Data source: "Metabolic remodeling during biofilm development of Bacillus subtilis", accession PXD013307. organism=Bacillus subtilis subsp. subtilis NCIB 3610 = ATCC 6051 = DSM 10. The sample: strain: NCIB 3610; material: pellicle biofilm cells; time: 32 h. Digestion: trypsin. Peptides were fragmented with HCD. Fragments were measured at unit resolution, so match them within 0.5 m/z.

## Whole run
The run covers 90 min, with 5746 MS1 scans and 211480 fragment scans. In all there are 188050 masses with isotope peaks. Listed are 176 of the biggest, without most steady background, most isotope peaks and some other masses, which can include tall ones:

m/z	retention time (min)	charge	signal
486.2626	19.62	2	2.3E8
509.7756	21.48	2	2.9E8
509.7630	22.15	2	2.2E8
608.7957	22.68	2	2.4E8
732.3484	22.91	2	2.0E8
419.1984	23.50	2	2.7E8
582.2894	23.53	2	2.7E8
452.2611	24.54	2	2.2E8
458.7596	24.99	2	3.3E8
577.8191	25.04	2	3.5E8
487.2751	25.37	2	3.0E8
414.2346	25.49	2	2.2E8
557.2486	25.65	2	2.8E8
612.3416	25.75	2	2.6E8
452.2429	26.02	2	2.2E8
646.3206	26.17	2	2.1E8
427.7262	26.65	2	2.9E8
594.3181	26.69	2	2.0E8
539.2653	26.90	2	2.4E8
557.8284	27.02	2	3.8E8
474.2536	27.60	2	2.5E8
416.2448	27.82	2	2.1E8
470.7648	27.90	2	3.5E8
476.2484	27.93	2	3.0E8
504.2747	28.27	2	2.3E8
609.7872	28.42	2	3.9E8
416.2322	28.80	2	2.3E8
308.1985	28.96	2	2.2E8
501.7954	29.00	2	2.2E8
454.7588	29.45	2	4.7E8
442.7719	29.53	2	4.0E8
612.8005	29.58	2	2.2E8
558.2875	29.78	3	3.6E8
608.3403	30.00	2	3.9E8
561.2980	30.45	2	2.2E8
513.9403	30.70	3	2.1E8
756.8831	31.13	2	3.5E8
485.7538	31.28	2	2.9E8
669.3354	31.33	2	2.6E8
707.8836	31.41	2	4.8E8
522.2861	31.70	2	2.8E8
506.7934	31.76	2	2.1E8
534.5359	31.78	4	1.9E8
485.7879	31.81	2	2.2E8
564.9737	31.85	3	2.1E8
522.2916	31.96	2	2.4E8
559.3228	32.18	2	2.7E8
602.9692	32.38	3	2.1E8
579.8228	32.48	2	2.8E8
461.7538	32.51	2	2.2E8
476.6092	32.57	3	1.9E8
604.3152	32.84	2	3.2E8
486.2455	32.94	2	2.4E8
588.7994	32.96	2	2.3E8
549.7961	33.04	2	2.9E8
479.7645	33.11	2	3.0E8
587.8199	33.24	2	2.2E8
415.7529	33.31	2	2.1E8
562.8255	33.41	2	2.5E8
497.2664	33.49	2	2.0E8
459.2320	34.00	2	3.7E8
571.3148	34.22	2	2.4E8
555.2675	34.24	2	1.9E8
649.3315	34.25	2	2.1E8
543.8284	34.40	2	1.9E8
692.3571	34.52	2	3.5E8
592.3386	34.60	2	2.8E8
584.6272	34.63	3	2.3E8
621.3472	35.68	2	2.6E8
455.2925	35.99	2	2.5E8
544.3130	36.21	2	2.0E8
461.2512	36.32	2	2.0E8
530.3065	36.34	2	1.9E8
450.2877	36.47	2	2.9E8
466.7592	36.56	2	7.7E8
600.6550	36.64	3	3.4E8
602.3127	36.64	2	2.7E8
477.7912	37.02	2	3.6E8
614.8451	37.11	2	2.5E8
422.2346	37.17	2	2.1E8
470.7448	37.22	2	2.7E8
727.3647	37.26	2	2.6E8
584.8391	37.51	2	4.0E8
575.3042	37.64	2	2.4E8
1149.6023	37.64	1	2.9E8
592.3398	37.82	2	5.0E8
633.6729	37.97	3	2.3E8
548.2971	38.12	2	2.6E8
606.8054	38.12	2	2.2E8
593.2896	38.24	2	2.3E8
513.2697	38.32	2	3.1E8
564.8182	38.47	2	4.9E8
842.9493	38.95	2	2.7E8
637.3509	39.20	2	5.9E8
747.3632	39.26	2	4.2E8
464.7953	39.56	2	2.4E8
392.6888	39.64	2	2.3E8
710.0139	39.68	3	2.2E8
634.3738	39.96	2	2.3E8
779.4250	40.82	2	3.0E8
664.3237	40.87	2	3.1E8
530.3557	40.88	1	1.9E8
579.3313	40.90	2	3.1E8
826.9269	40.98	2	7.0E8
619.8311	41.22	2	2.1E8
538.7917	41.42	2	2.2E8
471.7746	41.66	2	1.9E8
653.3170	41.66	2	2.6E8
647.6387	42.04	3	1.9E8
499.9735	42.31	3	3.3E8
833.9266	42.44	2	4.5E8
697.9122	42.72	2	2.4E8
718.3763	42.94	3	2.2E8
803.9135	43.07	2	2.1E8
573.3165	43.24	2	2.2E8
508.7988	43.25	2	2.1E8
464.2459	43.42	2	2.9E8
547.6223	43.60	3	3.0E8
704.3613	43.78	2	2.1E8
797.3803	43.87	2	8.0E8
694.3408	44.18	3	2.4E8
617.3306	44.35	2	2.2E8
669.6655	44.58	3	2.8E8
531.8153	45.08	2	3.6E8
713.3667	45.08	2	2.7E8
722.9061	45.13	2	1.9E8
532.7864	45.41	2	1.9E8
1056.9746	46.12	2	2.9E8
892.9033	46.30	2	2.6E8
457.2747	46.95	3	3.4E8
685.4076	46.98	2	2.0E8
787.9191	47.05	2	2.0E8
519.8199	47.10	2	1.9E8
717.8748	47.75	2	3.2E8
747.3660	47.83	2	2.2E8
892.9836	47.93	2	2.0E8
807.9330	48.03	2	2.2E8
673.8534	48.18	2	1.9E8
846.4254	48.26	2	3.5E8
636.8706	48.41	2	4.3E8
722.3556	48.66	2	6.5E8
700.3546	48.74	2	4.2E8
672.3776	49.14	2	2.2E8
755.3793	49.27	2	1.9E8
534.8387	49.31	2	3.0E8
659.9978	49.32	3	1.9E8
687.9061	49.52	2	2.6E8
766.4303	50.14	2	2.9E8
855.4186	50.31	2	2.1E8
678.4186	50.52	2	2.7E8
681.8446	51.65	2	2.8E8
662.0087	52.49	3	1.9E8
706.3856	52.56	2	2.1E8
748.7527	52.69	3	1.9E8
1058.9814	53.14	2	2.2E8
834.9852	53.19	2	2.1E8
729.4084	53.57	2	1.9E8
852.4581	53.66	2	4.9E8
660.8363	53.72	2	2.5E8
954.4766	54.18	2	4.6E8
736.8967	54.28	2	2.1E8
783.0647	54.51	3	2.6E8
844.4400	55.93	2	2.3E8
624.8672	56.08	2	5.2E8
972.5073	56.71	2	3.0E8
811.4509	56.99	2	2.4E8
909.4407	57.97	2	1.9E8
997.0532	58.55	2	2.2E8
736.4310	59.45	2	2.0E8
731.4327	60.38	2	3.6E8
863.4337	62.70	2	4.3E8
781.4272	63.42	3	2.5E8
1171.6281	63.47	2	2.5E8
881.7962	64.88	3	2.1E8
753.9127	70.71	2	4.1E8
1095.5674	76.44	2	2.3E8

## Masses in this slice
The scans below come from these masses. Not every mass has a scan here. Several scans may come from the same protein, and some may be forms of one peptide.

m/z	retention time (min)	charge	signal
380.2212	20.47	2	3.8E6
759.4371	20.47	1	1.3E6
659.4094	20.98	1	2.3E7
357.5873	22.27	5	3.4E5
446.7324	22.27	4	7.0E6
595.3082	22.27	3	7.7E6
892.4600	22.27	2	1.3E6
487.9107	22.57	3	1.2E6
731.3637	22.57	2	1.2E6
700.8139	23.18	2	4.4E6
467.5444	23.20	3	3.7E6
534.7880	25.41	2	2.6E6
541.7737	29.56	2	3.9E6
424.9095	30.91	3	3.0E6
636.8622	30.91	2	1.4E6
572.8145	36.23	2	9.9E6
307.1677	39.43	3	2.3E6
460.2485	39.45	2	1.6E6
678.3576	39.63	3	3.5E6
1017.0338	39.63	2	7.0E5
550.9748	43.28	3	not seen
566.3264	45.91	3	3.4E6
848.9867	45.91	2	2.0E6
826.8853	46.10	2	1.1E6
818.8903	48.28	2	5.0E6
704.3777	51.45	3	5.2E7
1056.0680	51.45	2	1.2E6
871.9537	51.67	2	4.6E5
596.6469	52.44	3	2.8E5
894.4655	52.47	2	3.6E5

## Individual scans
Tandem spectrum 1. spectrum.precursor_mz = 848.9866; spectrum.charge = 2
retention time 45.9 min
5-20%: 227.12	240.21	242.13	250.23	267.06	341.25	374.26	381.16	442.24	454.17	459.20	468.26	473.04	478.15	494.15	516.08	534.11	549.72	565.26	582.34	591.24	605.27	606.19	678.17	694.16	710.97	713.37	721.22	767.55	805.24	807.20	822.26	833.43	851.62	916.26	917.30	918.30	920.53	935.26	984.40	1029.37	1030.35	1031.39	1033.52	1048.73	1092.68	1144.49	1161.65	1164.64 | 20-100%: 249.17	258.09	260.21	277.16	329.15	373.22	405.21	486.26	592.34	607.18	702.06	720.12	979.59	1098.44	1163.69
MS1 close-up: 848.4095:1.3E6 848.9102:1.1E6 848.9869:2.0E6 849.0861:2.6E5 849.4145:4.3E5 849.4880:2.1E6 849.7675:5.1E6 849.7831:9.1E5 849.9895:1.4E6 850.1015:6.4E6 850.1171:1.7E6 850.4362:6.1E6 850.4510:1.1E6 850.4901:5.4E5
Explained peaks: [(242.13, "y2-H2O"), (249.17, "a2"), (260.21, "y2"), (277.16, "b2"), (373.22, "y3"), (374.26, "y3+i"), (405.21, "b3"), (468.26, "y4-H2O"), (486.26, "y4"), (534.11, "b4"), (549.72, "b9^2"), (605.27, "b5"), (702.06, "y12-H2O^2"), (713.37, "y6"), (767.55, "y13^2"), (979.59, "y8"), (984.40, "b8"), (1092.68, "y9"), (1098.44, "b9"), (1163.69, "y10"), (1164.64, "y10+i")]
First choice: YIQEAIEHNIILIK (99%)
Source protein: Asparagine synthetase [glutamine-hydrolyzing] 2 (asnH, P42113)

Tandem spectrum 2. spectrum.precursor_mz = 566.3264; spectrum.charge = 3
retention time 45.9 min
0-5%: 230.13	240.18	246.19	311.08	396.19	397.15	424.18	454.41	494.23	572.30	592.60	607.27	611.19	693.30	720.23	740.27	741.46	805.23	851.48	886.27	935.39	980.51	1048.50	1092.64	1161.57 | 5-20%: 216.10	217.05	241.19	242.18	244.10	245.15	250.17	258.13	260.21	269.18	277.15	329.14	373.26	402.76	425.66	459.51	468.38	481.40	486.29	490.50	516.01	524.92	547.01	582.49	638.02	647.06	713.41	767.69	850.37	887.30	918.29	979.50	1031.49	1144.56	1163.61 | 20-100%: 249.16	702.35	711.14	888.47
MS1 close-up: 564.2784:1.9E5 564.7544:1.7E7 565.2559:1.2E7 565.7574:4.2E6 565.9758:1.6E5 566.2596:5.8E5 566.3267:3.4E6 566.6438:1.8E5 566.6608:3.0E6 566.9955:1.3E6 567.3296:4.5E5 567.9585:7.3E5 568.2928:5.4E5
Same neutral mass as scan 1, in a different charge state and at about the same time. Shared peaks include scan 1's y2, y3, y4, y6, y8, y9, y10 and y13^2.
Explained peaks: [(249.16, "a2"), (260.21, "y2"), (277.15, "b2"), (373.26, "y3"), (424.18, "b7^2"), (425.66, "y7^2 or y11-H2O^3"), (468.38, "y4-H2O"), (486.29, "y4"), (490.50, "y8^2"), (547.01, "y9^2"), (582.49, "y10^2"), (638.02, "y11-H2O^2"), (647.06, "y11^2"), (702.35, "y12-H2O^2 or y12-NH3^2"), (711.14, "y12^2"), (713.41, "y6"), (767.69, "y13^2"), (979.50, "y8"), (980.51, "y8+i"), (1092.64, "y9"), (1163.61, "y10")]
First choice: YIQEAIEHNIILIK (99%)
Source protein: Asparagine synthetase [glutamine-hydrolyzing] 2 (asnH, P42113)

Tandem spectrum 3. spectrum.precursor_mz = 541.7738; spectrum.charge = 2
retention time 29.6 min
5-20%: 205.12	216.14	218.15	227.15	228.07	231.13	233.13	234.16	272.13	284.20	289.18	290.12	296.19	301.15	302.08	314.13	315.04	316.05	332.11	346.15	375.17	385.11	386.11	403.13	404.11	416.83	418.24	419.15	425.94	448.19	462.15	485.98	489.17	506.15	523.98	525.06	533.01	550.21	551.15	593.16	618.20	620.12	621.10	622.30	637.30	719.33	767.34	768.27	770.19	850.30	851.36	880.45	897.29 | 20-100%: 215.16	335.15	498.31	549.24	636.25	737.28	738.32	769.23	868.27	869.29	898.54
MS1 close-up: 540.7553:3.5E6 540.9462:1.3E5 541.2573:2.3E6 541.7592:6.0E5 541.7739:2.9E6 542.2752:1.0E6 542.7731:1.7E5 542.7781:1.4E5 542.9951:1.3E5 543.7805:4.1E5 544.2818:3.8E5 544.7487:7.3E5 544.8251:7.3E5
Explained peaks: [(215.16, "b2"), (234.16, "y2"), (335.15, "y3"), (346.15, "b3"), (419.15, "a4"), (448.19, "y4"), (506.15, "a5"), (549.24, "y5"), (636.25, "y6"), (637.30, "y6+i"), (719.33, "y7-H2O"), (737.28, "y7"), (738.32, "y7+i"), (868.27, "y8"), (869.29, "y8+i")]
First choice: DVMTSTLTSK (99%)
Source protein: Phosphate acyltransferase (plsX, P71018)

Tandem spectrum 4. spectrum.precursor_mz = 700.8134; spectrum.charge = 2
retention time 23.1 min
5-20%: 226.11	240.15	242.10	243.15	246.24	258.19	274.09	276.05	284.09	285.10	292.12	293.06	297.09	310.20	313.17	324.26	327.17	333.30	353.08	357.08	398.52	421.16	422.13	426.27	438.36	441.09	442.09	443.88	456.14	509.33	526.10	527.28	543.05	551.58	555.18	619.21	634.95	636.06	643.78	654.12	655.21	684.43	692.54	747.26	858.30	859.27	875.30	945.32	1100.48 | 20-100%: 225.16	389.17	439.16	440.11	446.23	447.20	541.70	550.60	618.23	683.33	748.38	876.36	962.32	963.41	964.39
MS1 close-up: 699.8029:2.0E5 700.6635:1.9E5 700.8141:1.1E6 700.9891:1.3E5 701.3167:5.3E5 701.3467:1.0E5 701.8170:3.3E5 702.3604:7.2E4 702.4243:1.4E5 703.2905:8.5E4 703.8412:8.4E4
Explained peaks: [(274.09, "a2"), (284.09, "b2-H2O"), (421.16, "b3-H2O"), (438.36, "y8^2"), (439.16, "b3"), (446.23, "y4"), (526.10, "b4"), (550.60, "y10^2"), (618.23, "y6"), (654.12, "b5"), (747.26, "y7"), (858.30, "y8-NH3"), (875.30, "y8"), (945.32, "y9-NH3"), (962.32, "y9")]
First choice: DWHSQEGDIASR (99%)
Source protein: Asparagine synthetase [glutamine-hydrolyzing] 2 (asnH, P42113)

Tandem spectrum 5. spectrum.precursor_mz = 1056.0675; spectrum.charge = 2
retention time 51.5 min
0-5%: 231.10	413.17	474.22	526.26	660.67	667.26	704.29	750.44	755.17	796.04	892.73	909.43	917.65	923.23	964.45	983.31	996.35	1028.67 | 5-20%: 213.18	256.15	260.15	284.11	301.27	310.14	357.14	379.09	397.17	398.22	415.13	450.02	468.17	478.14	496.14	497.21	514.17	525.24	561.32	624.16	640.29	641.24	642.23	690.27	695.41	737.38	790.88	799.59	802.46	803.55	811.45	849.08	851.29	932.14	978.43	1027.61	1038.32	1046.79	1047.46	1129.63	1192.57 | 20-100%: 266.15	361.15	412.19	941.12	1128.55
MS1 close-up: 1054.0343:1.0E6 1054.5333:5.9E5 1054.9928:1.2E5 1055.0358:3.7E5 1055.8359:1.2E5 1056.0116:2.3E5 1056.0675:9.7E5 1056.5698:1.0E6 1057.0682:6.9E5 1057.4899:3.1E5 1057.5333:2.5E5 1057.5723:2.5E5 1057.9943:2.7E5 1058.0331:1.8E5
Explained peaks: [(213.18, "b2-H2O"), (231.10, "b2"), (260.15, "y2"), (310.14, "b3-H2O"), (361.15, "y3"), (397.17, "b4-H2O"), (415.13, "b4"), (474.22, "y4"), (496.14, "b5-H2O"), (497.21, "b5-H2O+i"), (514.17, "b5"), (561.32, "y5"), (624.16, "b6-H2O"), (690.27, "y6"), (737.38, "b7-H2O"), (755.17, "b7"), (799.59, "y14^2"), (803.55, "y7"), (849.08, "y15^2"), (932.14, "y17-H2O^2"), (941.12, "y17^2"), (1027.61, "y9"), (1028.67, "y9+i"), (1046.79, "precursor-H2O^2"), (1128.55, "y10"), (1129.63, "y10+i")]
First choice: ETPSVQLDITSHLESITIK (99%)
Source protein: Asparagine synthetase [glutamine-hydrolyzing] 2 (asnH, P42113)

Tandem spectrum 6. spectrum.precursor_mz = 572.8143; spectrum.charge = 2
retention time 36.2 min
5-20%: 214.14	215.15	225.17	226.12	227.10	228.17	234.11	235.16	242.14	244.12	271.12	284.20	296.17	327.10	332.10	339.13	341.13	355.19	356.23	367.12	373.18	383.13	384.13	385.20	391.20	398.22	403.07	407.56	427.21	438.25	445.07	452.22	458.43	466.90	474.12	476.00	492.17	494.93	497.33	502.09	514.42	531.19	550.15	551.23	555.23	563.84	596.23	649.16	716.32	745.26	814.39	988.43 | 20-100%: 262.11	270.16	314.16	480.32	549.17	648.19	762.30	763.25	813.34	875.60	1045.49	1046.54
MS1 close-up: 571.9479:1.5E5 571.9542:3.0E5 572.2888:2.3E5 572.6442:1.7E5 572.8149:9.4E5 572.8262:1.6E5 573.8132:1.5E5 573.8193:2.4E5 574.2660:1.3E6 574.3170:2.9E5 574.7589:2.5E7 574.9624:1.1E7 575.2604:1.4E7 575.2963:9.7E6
Explained peaks: [(242.14, "a3"), (244.12, "y2-H2O"), (262.11, "y2"), (270.16, "b3"), (355.19, "a4"), (383.13, "b4"), (391.20, "y3"), (438.25, "y8^2"), (474.12, "y4-H2O"), (480.32, "b5-NH3"), (492.17, "y4"), (494.93, "y9^2"), (497.33, "b5"), (531.19, "y5-H2O"), (549.17, "y5"), (550.15, "y5+i"), (563.84, "precursor-H2O^2"), (596.23, "b6"), (648.19, "y6"), (649.16, "y6+i"), (745.26, "y7-NH3"), (762.30, "y7"), (763.25, "y7+i"), (875.60, "y8"), (988.43, "y9"), (1045.49, "y10"), (1046.54, "y10+i")]
First choice: VGLLNVGTEDK (99%)
Source protein: Phosphate acyltransferase (plsX, P71018)

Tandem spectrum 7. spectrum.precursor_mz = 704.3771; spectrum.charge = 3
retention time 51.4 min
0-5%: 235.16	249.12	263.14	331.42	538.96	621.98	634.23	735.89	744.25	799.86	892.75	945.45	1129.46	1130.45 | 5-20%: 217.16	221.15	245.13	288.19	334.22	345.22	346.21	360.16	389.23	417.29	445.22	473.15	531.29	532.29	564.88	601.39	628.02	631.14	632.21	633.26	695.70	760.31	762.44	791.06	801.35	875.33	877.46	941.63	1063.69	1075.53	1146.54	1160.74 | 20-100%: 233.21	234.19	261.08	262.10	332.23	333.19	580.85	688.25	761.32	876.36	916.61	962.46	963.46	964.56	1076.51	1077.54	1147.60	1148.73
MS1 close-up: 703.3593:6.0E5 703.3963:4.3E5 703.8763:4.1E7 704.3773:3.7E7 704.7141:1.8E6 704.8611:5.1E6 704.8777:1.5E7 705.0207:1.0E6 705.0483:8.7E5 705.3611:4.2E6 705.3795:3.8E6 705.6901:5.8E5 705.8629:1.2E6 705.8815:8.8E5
Explained peaks: [(564.88, "y10^2"), (628.02, "y17^3"), (876.36, "b16^2"), (892.75, "y16^2")]
First choice: ETPSVQLDITSHLESITIK (60%)
Source protein: Asparagine synthetase [glutamine-hydrolyzing] 2 (asnH, P42113), if the peptide is right

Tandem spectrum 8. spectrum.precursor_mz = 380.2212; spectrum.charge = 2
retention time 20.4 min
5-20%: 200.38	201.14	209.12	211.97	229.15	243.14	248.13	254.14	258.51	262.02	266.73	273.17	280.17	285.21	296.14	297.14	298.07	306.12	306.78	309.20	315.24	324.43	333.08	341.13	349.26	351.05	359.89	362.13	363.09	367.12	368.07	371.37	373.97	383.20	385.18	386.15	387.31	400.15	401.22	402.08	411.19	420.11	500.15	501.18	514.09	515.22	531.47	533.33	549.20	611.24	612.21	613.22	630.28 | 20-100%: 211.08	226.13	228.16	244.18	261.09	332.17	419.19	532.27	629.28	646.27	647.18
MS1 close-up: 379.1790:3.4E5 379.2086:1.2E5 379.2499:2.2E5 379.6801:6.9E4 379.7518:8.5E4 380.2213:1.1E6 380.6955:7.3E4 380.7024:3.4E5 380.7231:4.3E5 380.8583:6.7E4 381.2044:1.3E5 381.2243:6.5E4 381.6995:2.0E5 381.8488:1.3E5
Explained peaks: [(211.08, "b2-NH3"), (228.16, "b2"), (243.14, "y2-H2O"), (261.09, "y2"), (266.73, "y5^2"), (332.17, "y3"), (341.13, "b3"), (411.19, "b4-NH3"), (419.19, "y4"), (420.11, "y4+i"), (532.27, "y5"), (533.33, "y5+i"), (613.22, "b6"), (646.27, "y6"), (647.18, "y6+i")]
First choice: LNISANK (99%)
Source protein: Asparagine synthetase [glutamine-hydrolyzing] 2 (asnH, P42113)

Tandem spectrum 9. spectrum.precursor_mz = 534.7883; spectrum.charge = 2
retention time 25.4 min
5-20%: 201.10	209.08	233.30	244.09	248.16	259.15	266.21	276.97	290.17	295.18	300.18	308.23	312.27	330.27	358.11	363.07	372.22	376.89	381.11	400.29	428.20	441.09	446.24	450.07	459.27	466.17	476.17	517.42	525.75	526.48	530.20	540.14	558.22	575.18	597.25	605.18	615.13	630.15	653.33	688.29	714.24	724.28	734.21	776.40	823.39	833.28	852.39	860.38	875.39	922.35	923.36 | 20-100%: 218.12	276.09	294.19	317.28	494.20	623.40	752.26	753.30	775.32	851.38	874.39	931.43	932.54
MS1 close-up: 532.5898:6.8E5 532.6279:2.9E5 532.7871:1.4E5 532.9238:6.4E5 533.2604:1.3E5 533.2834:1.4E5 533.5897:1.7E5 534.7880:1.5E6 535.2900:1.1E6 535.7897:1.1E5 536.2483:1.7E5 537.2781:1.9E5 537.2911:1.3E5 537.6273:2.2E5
Explained peaks: [(201.10, "y2-NH3"), (218.12, "y2"), (266.21, "a3"), (276.09, "b3-H2O"), (294.19, "b3"), (300.18, "y3-NH3"), (312.27, "b6^2"), (317.28, "y3"), (363.07, "b4-H2O"), (381.11, "b4"), (428.20, "y4-H2O"), (446.24, "y4"), (466.17, "y9^2 or a5"), (476.17, "b5-H2O"), (494.20, "b5"), (525.75, "precursor-H2O^2"), (558.22, "y5-NH3"), (575.18, "y5"), (605.18, "b6-H2O"), (623.40, "b6"), (688.29, "y6"), (724.28, "a7"), (734.21, "b7-H2O"), (752.26, "b7"), (753.30, "b7+i"), (775.32, "y7"), (776.40, "y7+i"), (823.39, "a8"), (833.28, "b8-H2O"), (851.38, "b8"), (852.39, "b8+i"), (874.39, "y8"), (875.39, "y8+i"), (922.35, "b9"), (923.36, "b9+i"), (931.43, "y9"), (932.54, "y9+i")]
First choice: HGVSLEEVAK (99%)
Source protein: Asparagine synthetase [glutamine-hydrolyzing] 2 (asnH, P42113)

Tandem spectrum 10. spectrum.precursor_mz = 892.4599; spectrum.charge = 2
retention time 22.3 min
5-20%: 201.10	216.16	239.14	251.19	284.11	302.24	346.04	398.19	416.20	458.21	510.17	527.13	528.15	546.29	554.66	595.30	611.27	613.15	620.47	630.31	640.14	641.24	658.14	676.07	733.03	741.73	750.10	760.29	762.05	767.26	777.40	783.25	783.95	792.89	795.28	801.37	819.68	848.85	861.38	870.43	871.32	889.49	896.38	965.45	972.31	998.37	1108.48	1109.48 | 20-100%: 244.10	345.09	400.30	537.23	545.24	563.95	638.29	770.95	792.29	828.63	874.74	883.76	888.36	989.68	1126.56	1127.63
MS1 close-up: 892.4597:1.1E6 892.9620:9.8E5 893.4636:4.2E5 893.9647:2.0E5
Explained peaks: [(201.10, "b2"), (244.10, "y2"), (284.11, "b3-H2O"), (302.24, "b3"), (398.19, "b4-H2O"), (400.30, "y3"), (416.20, "b4"), (527.13, "b5-H2O"), (528.15, "b5-NH3"), (537.23, "y4"), (545.24, "b5"), (546.29, "b5+i"), (563.95, "y9^2"), (611.27, "y10-H2O^2"), (620.47, "y10^2"), (630.31, "a6"), (638.29, "y5"), (640.14, "b6-H2O"), (641.24, "b6-NH3"), (658.14, "b6"), (741.73, "y12^2"), (770.95, "b13^2"), (777.40, "b7-H2O"), (792.29, "y13^2"), (795.28, "b7"), (801.37, "y6"), (848.85, "y14^2"), (870.43, "y7-H2O"), (883.76, "precursor-H2O^2"), (888.36, "y7"), (889.49, "y7+i"), (896.38, "b8"), (965.45, "b9-H2O"), (989.68, "y8"), (1108.48, "y9-H2O"), (1109.48, "y9-NH3"), (1126.56, "y9"), (1127.63, "y9+i")]
First choice: SLTNELHTSYTHRPK (99%)
Source protein: Asparagine synthetase [glutamine-hydrolyzing] 2 (asnH, P42113)

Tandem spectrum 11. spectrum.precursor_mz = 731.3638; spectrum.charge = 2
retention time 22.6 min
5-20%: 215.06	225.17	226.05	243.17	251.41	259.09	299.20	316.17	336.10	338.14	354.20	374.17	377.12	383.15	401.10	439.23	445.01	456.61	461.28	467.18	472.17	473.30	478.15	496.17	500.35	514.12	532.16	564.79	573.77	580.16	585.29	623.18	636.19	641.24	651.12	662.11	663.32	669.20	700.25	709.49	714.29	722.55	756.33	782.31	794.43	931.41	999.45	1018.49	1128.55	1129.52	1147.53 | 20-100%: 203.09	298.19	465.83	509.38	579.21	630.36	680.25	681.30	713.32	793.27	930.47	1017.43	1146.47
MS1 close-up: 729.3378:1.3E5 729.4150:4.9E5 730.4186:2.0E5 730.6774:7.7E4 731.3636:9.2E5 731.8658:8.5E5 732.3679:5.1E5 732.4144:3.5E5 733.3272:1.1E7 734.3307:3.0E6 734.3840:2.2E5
Explained peaks: [(203.09, "b2"), (298.19, "b3-H2O"), (316.17, "b3"), (377.12, "y3"), (461.28, "y4-NH3"), (465.83, "y8^2"), (478.15, "y4"), (500.35, "y9-H2O^2"), (509.38, "y9^2"), (514.12, "b5-H2O"), (532.16, "b5"), (573.77, "y10^2"), (579.21, "y5"), (580.16, "y5+i"), (630.36, "y11^2"), (641.24, "a6"), (669.20, "b6"), (680.25, "y6"), (681.30, "y6+i"), (722.55, "precursor-H2O^2"), (782.31, "b7"), (793.27, "y7"), (794.43, "y7+i"), (930.47, "y8"), (931.41, "y8+i"), (999.45, "y9-H2O"), (1017.43, "y9"), (1018.49, "y9+i"), (1128.55, "y10-H2O"), (1146.47, "y10"), (1147.53, "y10+i")]
First choice: TTIESHLTTTSDR (99%)
Source protein: Phosphate acyltransferase (plsX, P71018)

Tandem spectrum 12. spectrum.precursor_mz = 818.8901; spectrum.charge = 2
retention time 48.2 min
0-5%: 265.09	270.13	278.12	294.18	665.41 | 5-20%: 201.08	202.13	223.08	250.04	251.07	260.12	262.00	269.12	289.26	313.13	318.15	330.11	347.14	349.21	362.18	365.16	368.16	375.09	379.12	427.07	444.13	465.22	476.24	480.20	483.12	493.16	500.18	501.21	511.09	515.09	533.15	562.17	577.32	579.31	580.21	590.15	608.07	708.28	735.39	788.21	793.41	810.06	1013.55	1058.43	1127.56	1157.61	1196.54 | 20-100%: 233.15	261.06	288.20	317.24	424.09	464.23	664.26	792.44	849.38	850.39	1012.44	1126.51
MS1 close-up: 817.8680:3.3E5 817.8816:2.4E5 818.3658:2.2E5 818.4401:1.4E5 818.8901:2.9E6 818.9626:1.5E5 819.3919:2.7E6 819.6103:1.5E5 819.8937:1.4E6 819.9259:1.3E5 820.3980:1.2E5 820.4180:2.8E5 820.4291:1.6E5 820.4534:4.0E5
Explained peaks: [(233.15, "a2"), (260.12, "y2"), (261.06, "b2"), (317.24, "y3"), (368.16, "y7^2"), (424.09, "b3"), (464.23, "y4"), (465.22, "y4+i"), (483.12, "a4"), (493.16, "b4-H2O"), (511.09, "b4"), (577.32, "y5"), (608.07, "b5-NH3"), (664.26, "y6"), (665.41, "y6+i"), (735.39, "y7"), (788.21, "b6"), (792.44, "y8"), (793.41, "y8+i"), (849.38, "y9"), (850.39, "y9+i"), (1012.44, "y10"), (1013.55, "y10+i"), (1126.51, "y11"), (1127.56, "y11+i"), (1196.54, "y12-NH3")]
First choice: MEYSNYGGASLFGLK (99%)
Source protein: Phosphate acyltransferase (plsX, P71018)

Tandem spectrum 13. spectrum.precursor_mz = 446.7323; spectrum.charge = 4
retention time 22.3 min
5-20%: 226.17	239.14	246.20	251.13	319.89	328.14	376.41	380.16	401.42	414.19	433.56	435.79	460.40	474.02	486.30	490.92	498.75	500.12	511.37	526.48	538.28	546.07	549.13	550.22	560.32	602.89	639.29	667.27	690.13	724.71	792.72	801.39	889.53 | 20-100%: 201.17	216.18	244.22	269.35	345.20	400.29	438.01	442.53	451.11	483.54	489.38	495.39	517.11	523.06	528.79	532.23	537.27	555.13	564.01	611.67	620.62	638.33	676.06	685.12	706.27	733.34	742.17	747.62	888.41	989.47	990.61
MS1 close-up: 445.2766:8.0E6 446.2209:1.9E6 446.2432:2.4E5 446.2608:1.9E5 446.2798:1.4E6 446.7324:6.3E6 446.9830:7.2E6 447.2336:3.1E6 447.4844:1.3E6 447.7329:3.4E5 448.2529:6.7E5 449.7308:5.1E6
The same neutral mass as scan 10, in a different charge state and at about the same time. Recurring here: that scan's y4, y5, y6, y7, y8, y9^2, y10^2 and y12^2.
Explained peaks: [(201.17, "b2"), (244.22, "y2"), (269.35, "y4^2"), (319.89, "y5^2"), (400.29, "y3"), (414.19, "y10^3"), (442.53, "precursor-H2O^4"), (495.39, "y8^2"), (528.79, "y13^3"), (537.27, "y4"), (538.28, "y4+i"), (564.01, "y9^2"), (620.62, "y10^2"), (638.33, "y5"), (639.29, "y5+i"), (685.12, "y11^2"), (742.17, "y12^2"), (801.39, "y6"), (888.41, "y7"), (889.53, "y7+i"), (989.47, "y8"), (990.61, "y8+i")]
First choice: SLTNELHTSYTHRPK (99%)
Source protein: Asparagine synthetase [glutamine-hydrolyzing] 2 (asnH, P42113)

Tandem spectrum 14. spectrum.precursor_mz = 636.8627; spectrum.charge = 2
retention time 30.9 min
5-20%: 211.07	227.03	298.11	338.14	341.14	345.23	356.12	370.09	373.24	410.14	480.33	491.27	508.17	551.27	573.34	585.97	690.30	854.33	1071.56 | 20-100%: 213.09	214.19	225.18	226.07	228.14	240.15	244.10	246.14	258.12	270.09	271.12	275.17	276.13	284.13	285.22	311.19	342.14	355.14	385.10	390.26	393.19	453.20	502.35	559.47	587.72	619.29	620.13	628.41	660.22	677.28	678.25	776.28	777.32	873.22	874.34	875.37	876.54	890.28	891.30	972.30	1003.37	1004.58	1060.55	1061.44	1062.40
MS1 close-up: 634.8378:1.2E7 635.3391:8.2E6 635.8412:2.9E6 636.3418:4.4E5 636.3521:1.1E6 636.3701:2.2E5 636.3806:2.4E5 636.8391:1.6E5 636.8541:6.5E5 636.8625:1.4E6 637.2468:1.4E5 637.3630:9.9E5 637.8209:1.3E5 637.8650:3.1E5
Relative to scan 6, this peptide measures about 128.10 Da heavier. Shared peaks include that scan's b3. Shifted by that mass: scan 6's y2 to 390.26 (y3 here), y5 to 677.28 (y6 here), y6 to 776.28 (y7 here), y7 to 890.28 (y8 here), y8 to 1003.37 (y9 here).
Explained peaks: [(258.12, "y2-NH3"), (270.09, "b3"), (275.17, "y2"), (355.14, "a4"), (373.24, "y3-NH3"), (390.26, "y3"), (480.33, "b5-NH3"), (502.35, "y9^2"), (587.72, "y11^2"), (660.22, "y6-NH3"), (677.28, "y6"), (776.28, "y7"), (890.28, "y8"), (1003.37, "y9")]
First choice: VGLLNVGTEDKK (99%)
Source protein: Phosphate acyltransferase (plsX, P71018)

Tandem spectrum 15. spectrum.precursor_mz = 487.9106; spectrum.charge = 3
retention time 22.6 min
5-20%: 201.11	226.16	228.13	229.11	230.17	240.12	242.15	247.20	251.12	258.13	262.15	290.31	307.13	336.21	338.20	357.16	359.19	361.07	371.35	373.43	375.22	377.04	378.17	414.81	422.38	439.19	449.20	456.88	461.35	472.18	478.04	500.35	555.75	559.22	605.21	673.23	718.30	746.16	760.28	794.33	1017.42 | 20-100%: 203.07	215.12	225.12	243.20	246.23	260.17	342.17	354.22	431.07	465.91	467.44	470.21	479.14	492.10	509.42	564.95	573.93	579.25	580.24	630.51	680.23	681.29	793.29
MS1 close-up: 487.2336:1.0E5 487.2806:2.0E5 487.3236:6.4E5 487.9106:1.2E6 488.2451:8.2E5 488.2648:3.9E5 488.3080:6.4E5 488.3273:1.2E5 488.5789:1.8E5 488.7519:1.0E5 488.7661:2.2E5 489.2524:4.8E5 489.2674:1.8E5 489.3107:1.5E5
The same neutral mass as scan 11, in a different charge state and at about the same time. Shared peaks include scan 11's y5, y6, y7, y8^2, y9, y9^2, y10^2 and y11^2.
Explained peaks: [(203.07, "b2"), (290.31, "y5^2 or y2"), (359.19, "y3-H2O"), (377.04, "y3"), (465.91, "y8^2"), (478.04, "y4"), (509.42, "y9^2"), (573.93, "y10^2"), (579.25, "y5"), (630.51, "y11^2"), (680.23, "y6"), (681.29, "y6+i"), (793.29, "y7"), (794.33, "y7+i"), (1017.42, "y9")]
First choice: TTIESHLTTTSDR (99%)
Source protein: Phosphate acyltransferase (plsX, P71018)

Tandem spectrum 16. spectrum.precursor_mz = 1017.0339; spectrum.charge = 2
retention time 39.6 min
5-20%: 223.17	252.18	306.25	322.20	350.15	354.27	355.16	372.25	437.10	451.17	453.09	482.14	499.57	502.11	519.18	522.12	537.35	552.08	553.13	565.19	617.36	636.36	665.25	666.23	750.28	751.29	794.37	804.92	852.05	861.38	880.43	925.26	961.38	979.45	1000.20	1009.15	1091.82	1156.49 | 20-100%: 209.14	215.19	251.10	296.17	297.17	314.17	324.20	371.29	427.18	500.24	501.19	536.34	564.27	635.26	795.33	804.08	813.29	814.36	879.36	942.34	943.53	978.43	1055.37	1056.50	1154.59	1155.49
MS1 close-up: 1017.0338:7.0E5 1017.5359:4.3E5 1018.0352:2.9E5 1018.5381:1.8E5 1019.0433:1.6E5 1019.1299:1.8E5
Explained peaks: [(215.19, "b2"), (296.17, "b3-H2O"), (314.17, "b3"), (371.29, "y3"), (372.25, "y3+i"), (427.18, "b4"), (482.14, "y4-H2O"), (500.24, "y4"), (501.19, "y4+i"), (564.27, "b5"), (617.36, "b6-H2O"), (635.26, "b6"), (636.36, "b6+i"), (750.28, "b7"), (795.33, "y7-H2O"), (804.08, "y14^2"), (813.29, "y7"), (814.36, "y7+i"), (861.38, "b8-H2O"), (879.36, "b8"), (880.43, "b8+i"), (942.34, "y8"), (978.43, "b9"), (1055.37, "y9"), (1154.59, "y10")]
First choice: ITVLHADEVIEPTDEPVR (99%)
Source protein: Phosphate acyltransferase (plsX, P71018)

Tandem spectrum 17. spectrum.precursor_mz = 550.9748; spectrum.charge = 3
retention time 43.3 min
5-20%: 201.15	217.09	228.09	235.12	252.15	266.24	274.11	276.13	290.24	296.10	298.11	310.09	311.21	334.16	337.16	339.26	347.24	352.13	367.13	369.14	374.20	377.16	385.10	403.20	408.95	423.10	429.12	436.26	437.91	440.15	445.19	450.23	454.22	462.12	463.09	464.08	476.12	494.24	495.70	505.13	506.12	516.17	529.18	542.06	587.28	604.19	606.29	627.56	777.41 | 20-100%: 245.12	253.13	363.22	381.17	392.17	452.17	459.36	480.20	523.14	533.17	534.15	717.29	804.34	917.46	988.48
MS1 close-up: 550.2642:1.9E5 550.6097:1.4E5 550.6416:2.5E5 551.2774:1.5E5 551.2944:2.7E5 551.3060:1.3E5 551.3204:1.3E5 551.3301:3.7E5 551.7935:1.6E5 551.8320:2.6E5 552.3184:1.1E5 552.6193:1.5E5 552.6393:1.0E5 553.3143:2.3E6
Explained peaks: [(228.09, "b2"), (274.11, "y2"), (429.12, "b4"), (437.91, "b8^2"), (534.15, "y9^2"), (777.41, "y6")]
First choice: NLNSRFAAFIDKVR (55%)

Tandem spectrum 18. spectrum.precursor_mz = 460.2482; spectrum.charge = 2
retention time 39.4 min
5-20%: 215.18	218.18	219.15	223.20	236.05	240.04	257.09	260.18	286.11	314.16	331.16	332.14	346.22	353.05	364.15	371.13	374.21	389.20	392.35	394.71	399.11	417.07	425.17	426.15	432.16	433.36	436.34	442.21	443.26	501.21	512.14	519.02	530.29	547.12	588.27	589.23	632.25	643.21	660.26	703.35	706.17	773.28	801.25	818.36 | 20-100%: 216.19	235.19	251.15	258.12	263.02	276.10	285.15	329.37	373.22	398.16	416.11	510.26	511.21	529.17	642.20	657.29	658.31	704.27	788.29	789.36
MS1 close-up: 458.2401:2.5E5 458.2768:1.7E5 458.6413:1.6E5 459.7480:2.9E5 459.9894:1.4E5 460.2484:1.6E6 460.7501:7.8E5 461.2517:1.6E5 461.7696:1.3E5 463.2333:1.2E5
Explained peaks: [(235.19, "a2"), (260.18, "y2"), (263.02, "b2"), (329.37, "y5^2"), (373.22, "y3"), (374.21, "y3+i"), (394.71, "y6^2"), (510.26, "y4"), (529.17, "b4-H2O"), (530.29, "b4-H2O+i"), (547.12, "b4"), (632.25, "a5"), (642.20, "b5-H2O"), (643.21, "b5-H2O+i"), (657.29, "y5"), (658.31, "y5+i"), (660.26, "b5"), (773.28, "b6"), (788.29, "y6"), (789.36, "y6+i")]
First choice: MMFHLLK (99%)
Source protein: Asparagine synthetase [glutamine-hydrolyzing] 2 (asnH, P42113)

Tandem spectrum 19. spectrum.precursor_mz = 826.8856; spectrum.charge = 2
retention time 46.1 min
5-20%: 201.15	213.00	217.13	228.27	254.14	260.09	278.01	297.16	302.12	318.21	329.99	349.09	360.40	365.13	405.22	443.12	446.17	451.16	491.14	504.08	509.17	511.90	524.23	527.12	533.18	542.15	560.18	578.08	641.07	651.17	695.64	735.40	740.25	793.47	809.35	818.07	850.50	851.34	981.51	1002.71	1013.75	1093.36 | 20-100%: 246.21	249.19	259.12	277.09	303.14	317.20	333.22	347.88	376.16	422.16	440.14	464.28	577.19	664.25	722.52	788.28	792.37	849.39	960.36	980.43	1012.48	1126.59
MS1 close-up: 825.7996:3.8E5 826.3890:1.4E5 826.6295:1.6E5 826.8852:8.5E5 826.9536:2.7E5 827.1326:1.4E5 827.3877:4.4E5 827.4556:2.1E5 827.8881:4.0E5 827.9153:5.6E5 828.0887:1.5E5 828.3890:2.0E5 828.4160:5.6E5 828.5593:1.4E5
Relative to scan 12, the neutral mass is about 15.99 Da heavier. The peaks in common include that scan's y4, y5, y6, y7, y8, y9, y10 and y11. Shifted by that mass: that scan's b2 to 277.09, b3 to 440.14, b4 to 527.12.
Explained peaks: [(249.19, "a2"), (259.12, "b2-H2O"), (277.09, "b2"), (317.20, "y3"), (422.16, "b3-H2O"), (440.14, "b3"), (464.28, "y4"), (509.17, "b4-H2O"), (527.12, "b4"), (577.19, "y5"), (578.08, "y5+i"), (641.07, "b5"), (664.25, "y6"), (735.40, "y7"), (792.37, "y8"), (793.47, "y8+i"), (818.07, "precursor-H2O^2"), (849.39, "y9"), (850.50, "y9+i"), (1012.48, "y10"), (1126.59, "y11")]
First choice: M(ox)EYSNYGGASLFGLK (99%)
Source protein: Phosphate acyltransferase (plsX, P71018)

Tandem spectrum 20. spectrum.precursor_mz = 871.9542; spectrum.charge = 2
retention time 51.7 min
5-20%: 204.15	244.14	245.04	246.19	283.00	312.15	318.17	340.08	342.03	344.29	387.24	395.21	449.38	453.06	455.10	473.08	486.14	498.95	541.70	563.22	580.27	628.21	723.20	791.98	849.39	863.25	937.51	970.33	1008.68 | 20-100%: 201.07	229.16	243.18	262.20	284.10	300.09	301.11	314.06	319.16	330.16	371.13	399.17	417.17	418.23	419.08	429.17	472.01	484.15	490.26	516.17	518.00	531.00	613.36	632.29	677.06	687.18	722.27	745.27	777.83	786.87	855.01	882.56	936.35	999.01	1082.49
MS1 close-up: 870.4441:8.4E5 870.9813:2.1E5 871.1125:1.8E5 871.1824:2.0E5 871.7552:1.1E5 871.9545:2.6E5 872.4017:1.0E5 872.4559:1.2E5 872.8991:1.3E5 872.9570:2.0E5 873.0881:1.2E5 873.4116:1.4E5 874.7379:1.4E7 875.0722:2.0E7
Explained peaks: [(262.20, "y2"), (300.09, "b3"), (319.16, "y3"), (371.13, "b4"), (418.23, "y4"), (490.26, "a5"), (613.36, "y11^2"), (632.29, "y6"), (722.27, "y13^2"), (745.27, "y7"), (786.87, "y14^2"), (882.56, "y8")]
First choice: GIEAFDDLHITLVGDK (99%)
Source protein: Phosphate acyltransferase (plsX, P71018)

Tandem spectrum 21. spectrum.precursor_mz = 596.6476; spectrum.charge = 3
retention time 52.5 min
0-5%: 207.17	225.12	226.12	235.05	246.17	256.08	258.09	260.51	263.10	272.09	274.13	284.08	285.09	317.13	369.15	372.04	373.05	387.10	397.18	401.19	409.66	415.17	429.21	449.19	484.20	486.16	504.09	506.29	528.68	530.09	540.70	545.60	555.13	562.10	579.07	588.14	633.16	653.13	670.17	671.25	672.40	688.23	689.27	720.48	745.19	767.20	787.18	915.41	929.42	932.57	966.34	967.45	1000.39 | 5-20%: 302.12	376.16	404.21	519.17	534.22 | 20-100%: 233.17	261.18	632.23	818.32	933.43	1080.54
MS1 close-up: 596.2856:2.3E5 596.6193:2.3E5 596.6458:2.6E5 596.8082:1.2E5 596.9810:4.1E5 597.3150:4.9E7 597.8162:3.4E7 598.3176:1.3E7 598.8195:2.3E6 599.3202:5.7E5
Explained peaks: [(233.17, "a2"), (246.17, "y2"), (261.18, "b2"), (486.16, "y4-H2O"), (632.23, "y5"), (633.16, "y5+i")]
First choice: EMVSQNVAALIQEEVK (98%)
Source protein: Phosphate acyltransferase (plsX, P71018)

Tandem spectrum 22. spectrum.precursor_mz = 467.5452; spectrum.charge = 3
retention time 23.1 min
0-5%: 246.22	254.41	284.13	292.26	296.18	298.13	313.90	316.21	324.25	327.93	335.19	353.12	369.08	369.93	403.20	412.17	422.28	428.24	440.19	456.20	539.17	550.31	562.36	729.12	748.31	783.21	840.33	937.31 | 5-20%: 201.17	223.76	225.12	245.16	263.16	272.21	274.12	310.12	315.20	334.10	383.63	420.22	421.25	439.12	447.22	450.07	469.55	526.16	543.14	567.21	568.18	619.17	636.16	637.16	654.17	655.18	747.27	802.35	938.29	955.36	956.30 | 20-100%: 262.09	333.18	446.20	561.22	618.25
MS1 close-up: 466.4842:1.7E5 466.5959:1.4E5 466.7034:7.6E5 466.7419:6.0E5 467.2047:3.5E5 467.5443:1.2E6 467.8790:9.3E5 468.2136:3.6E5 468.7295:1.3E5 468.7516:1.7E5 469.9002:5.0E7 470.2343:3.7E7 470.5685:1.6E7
The same neutral mass as scan 4, in a different charge state and at about the same time. Shared peaks include scan 4's b3, b4, b5, y4, y6, y7 and y10^2.
Explained peaks: [(223.76, "y4^2"), (245.16, "y2-NH3"), (262.09, "y2"), (274.12, "a2"), (333.18, "y3"), (428.24, "y4-H2O"), (439.12, "b3"), (440.19, "b3+i"), (446.20, "y4"), (447.22, "y4+i"), (526.16, "b4"), (550.31, "y10^2"), (561.22, "y5"), (562.36, "y5+i"), (618.25, "y6"), (619.17, "y6+i"), (636.16, "b5-H2O"), (654.17, "b5"), (655.18, "b5+i"), (747.27, "y7"), (748.31, "y7+i"), (783.21, "b6"), (840.33, "b7"), (937.31, "b8-H2O"), (955.36, "b8"), (956.30, "b8+i")]
First choice: DWHSQEGDIASR (99%)
Source protein: Asparagine synthetase [glutamine-hydrolyzing] 2 (asnH, P42113)

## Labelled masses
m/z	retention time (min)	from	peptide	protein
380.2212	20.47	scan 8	LNISANK	asnH
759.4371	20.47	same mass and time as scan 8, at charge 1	LNISANK	asnH
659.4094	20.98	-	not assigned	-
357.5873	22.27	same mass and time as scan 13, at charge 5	SLTNELHTSYTHRPK	asnH
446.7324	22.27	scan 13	SLTNELHTSYTHRPK	asnH
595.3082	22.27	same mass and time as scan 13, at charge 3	SLTNELHTSYTHRPK	asnH
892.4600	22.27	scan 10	SLTNELHTSYTHRPK	asnH
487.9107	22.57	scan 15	TTIESHLTTTSDR	plsX
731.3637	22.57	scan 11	TTIESHLTTTSDR	plsX
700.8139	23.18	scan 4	DWHSQEGDIASR	asnH
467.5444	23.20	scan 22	DWHSQEGDIASR	asnH
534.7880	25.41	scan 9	HGVSLEEVAK	asnH
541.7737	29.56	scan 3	DVMTSTLTSK	plsX
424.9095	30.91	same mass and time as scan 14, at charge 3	VGLLNVGTEDKK	plsX
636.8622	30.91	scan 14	VGLLNVGTEDKK	plsX
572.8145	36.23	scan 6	VGLLNVGTEDK	plsX
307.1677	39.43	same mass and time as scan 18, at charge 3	MMFHLLK	asnH
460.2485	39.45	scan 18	MMFHLLK	asnH
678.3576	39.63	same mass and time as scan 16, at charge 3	ITVLHADEVIEPTDEPVR	plsX
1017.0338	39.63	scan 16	ITVLHADEVIEPTDEPVR	plsX
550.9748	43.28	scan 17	NLNSRFAAFIDKVR (uncertain)	-
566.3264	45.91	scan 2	YIQEAIEHNIILIK	asnH
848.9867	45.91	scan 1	YIQEAIEHNIILIK	asnH
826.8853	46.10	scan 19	M(ox)EYSNYGGASLFGLK	plsX
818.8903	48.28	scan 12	MEYSNYGGASLFGLK	plsX
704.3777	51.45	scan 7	ETPSVQLDITSHLESITIK (uncertain)	asnH, if the peptide is right
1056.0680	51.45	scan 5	ETPSVQLDITSHLESITIK	asnH
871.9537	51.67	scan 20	GIEAFDDLHITLVGDK	plsX
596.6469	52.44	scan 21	EMVSQNVAALIQEEVK	plsX
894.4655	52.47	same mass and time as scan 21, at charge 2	EMVSQNVAALIQEEVK	plsX

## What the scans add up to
- Scans 1, 2, 4, 5, 8, 9, 10, 13, 18 and 22: 7 peptides of Asparagine synthetase [glutamine-hydrolyzing] 2 (asnH, P42113). These scans cover residues 517-531, 546-552, 611-648 and 714-737 of its 747 residues. Scan 7 may belong here too.
- Scans 3, 6, 11, 12, 14, 15, 16, 19, 20 and 21: 8 peptides of Phosphate acyltransferase (plsX, P71018). These scans cover residues 24-70, 173-184, 248-257, 274-288 and 312-327 of its 333 residues.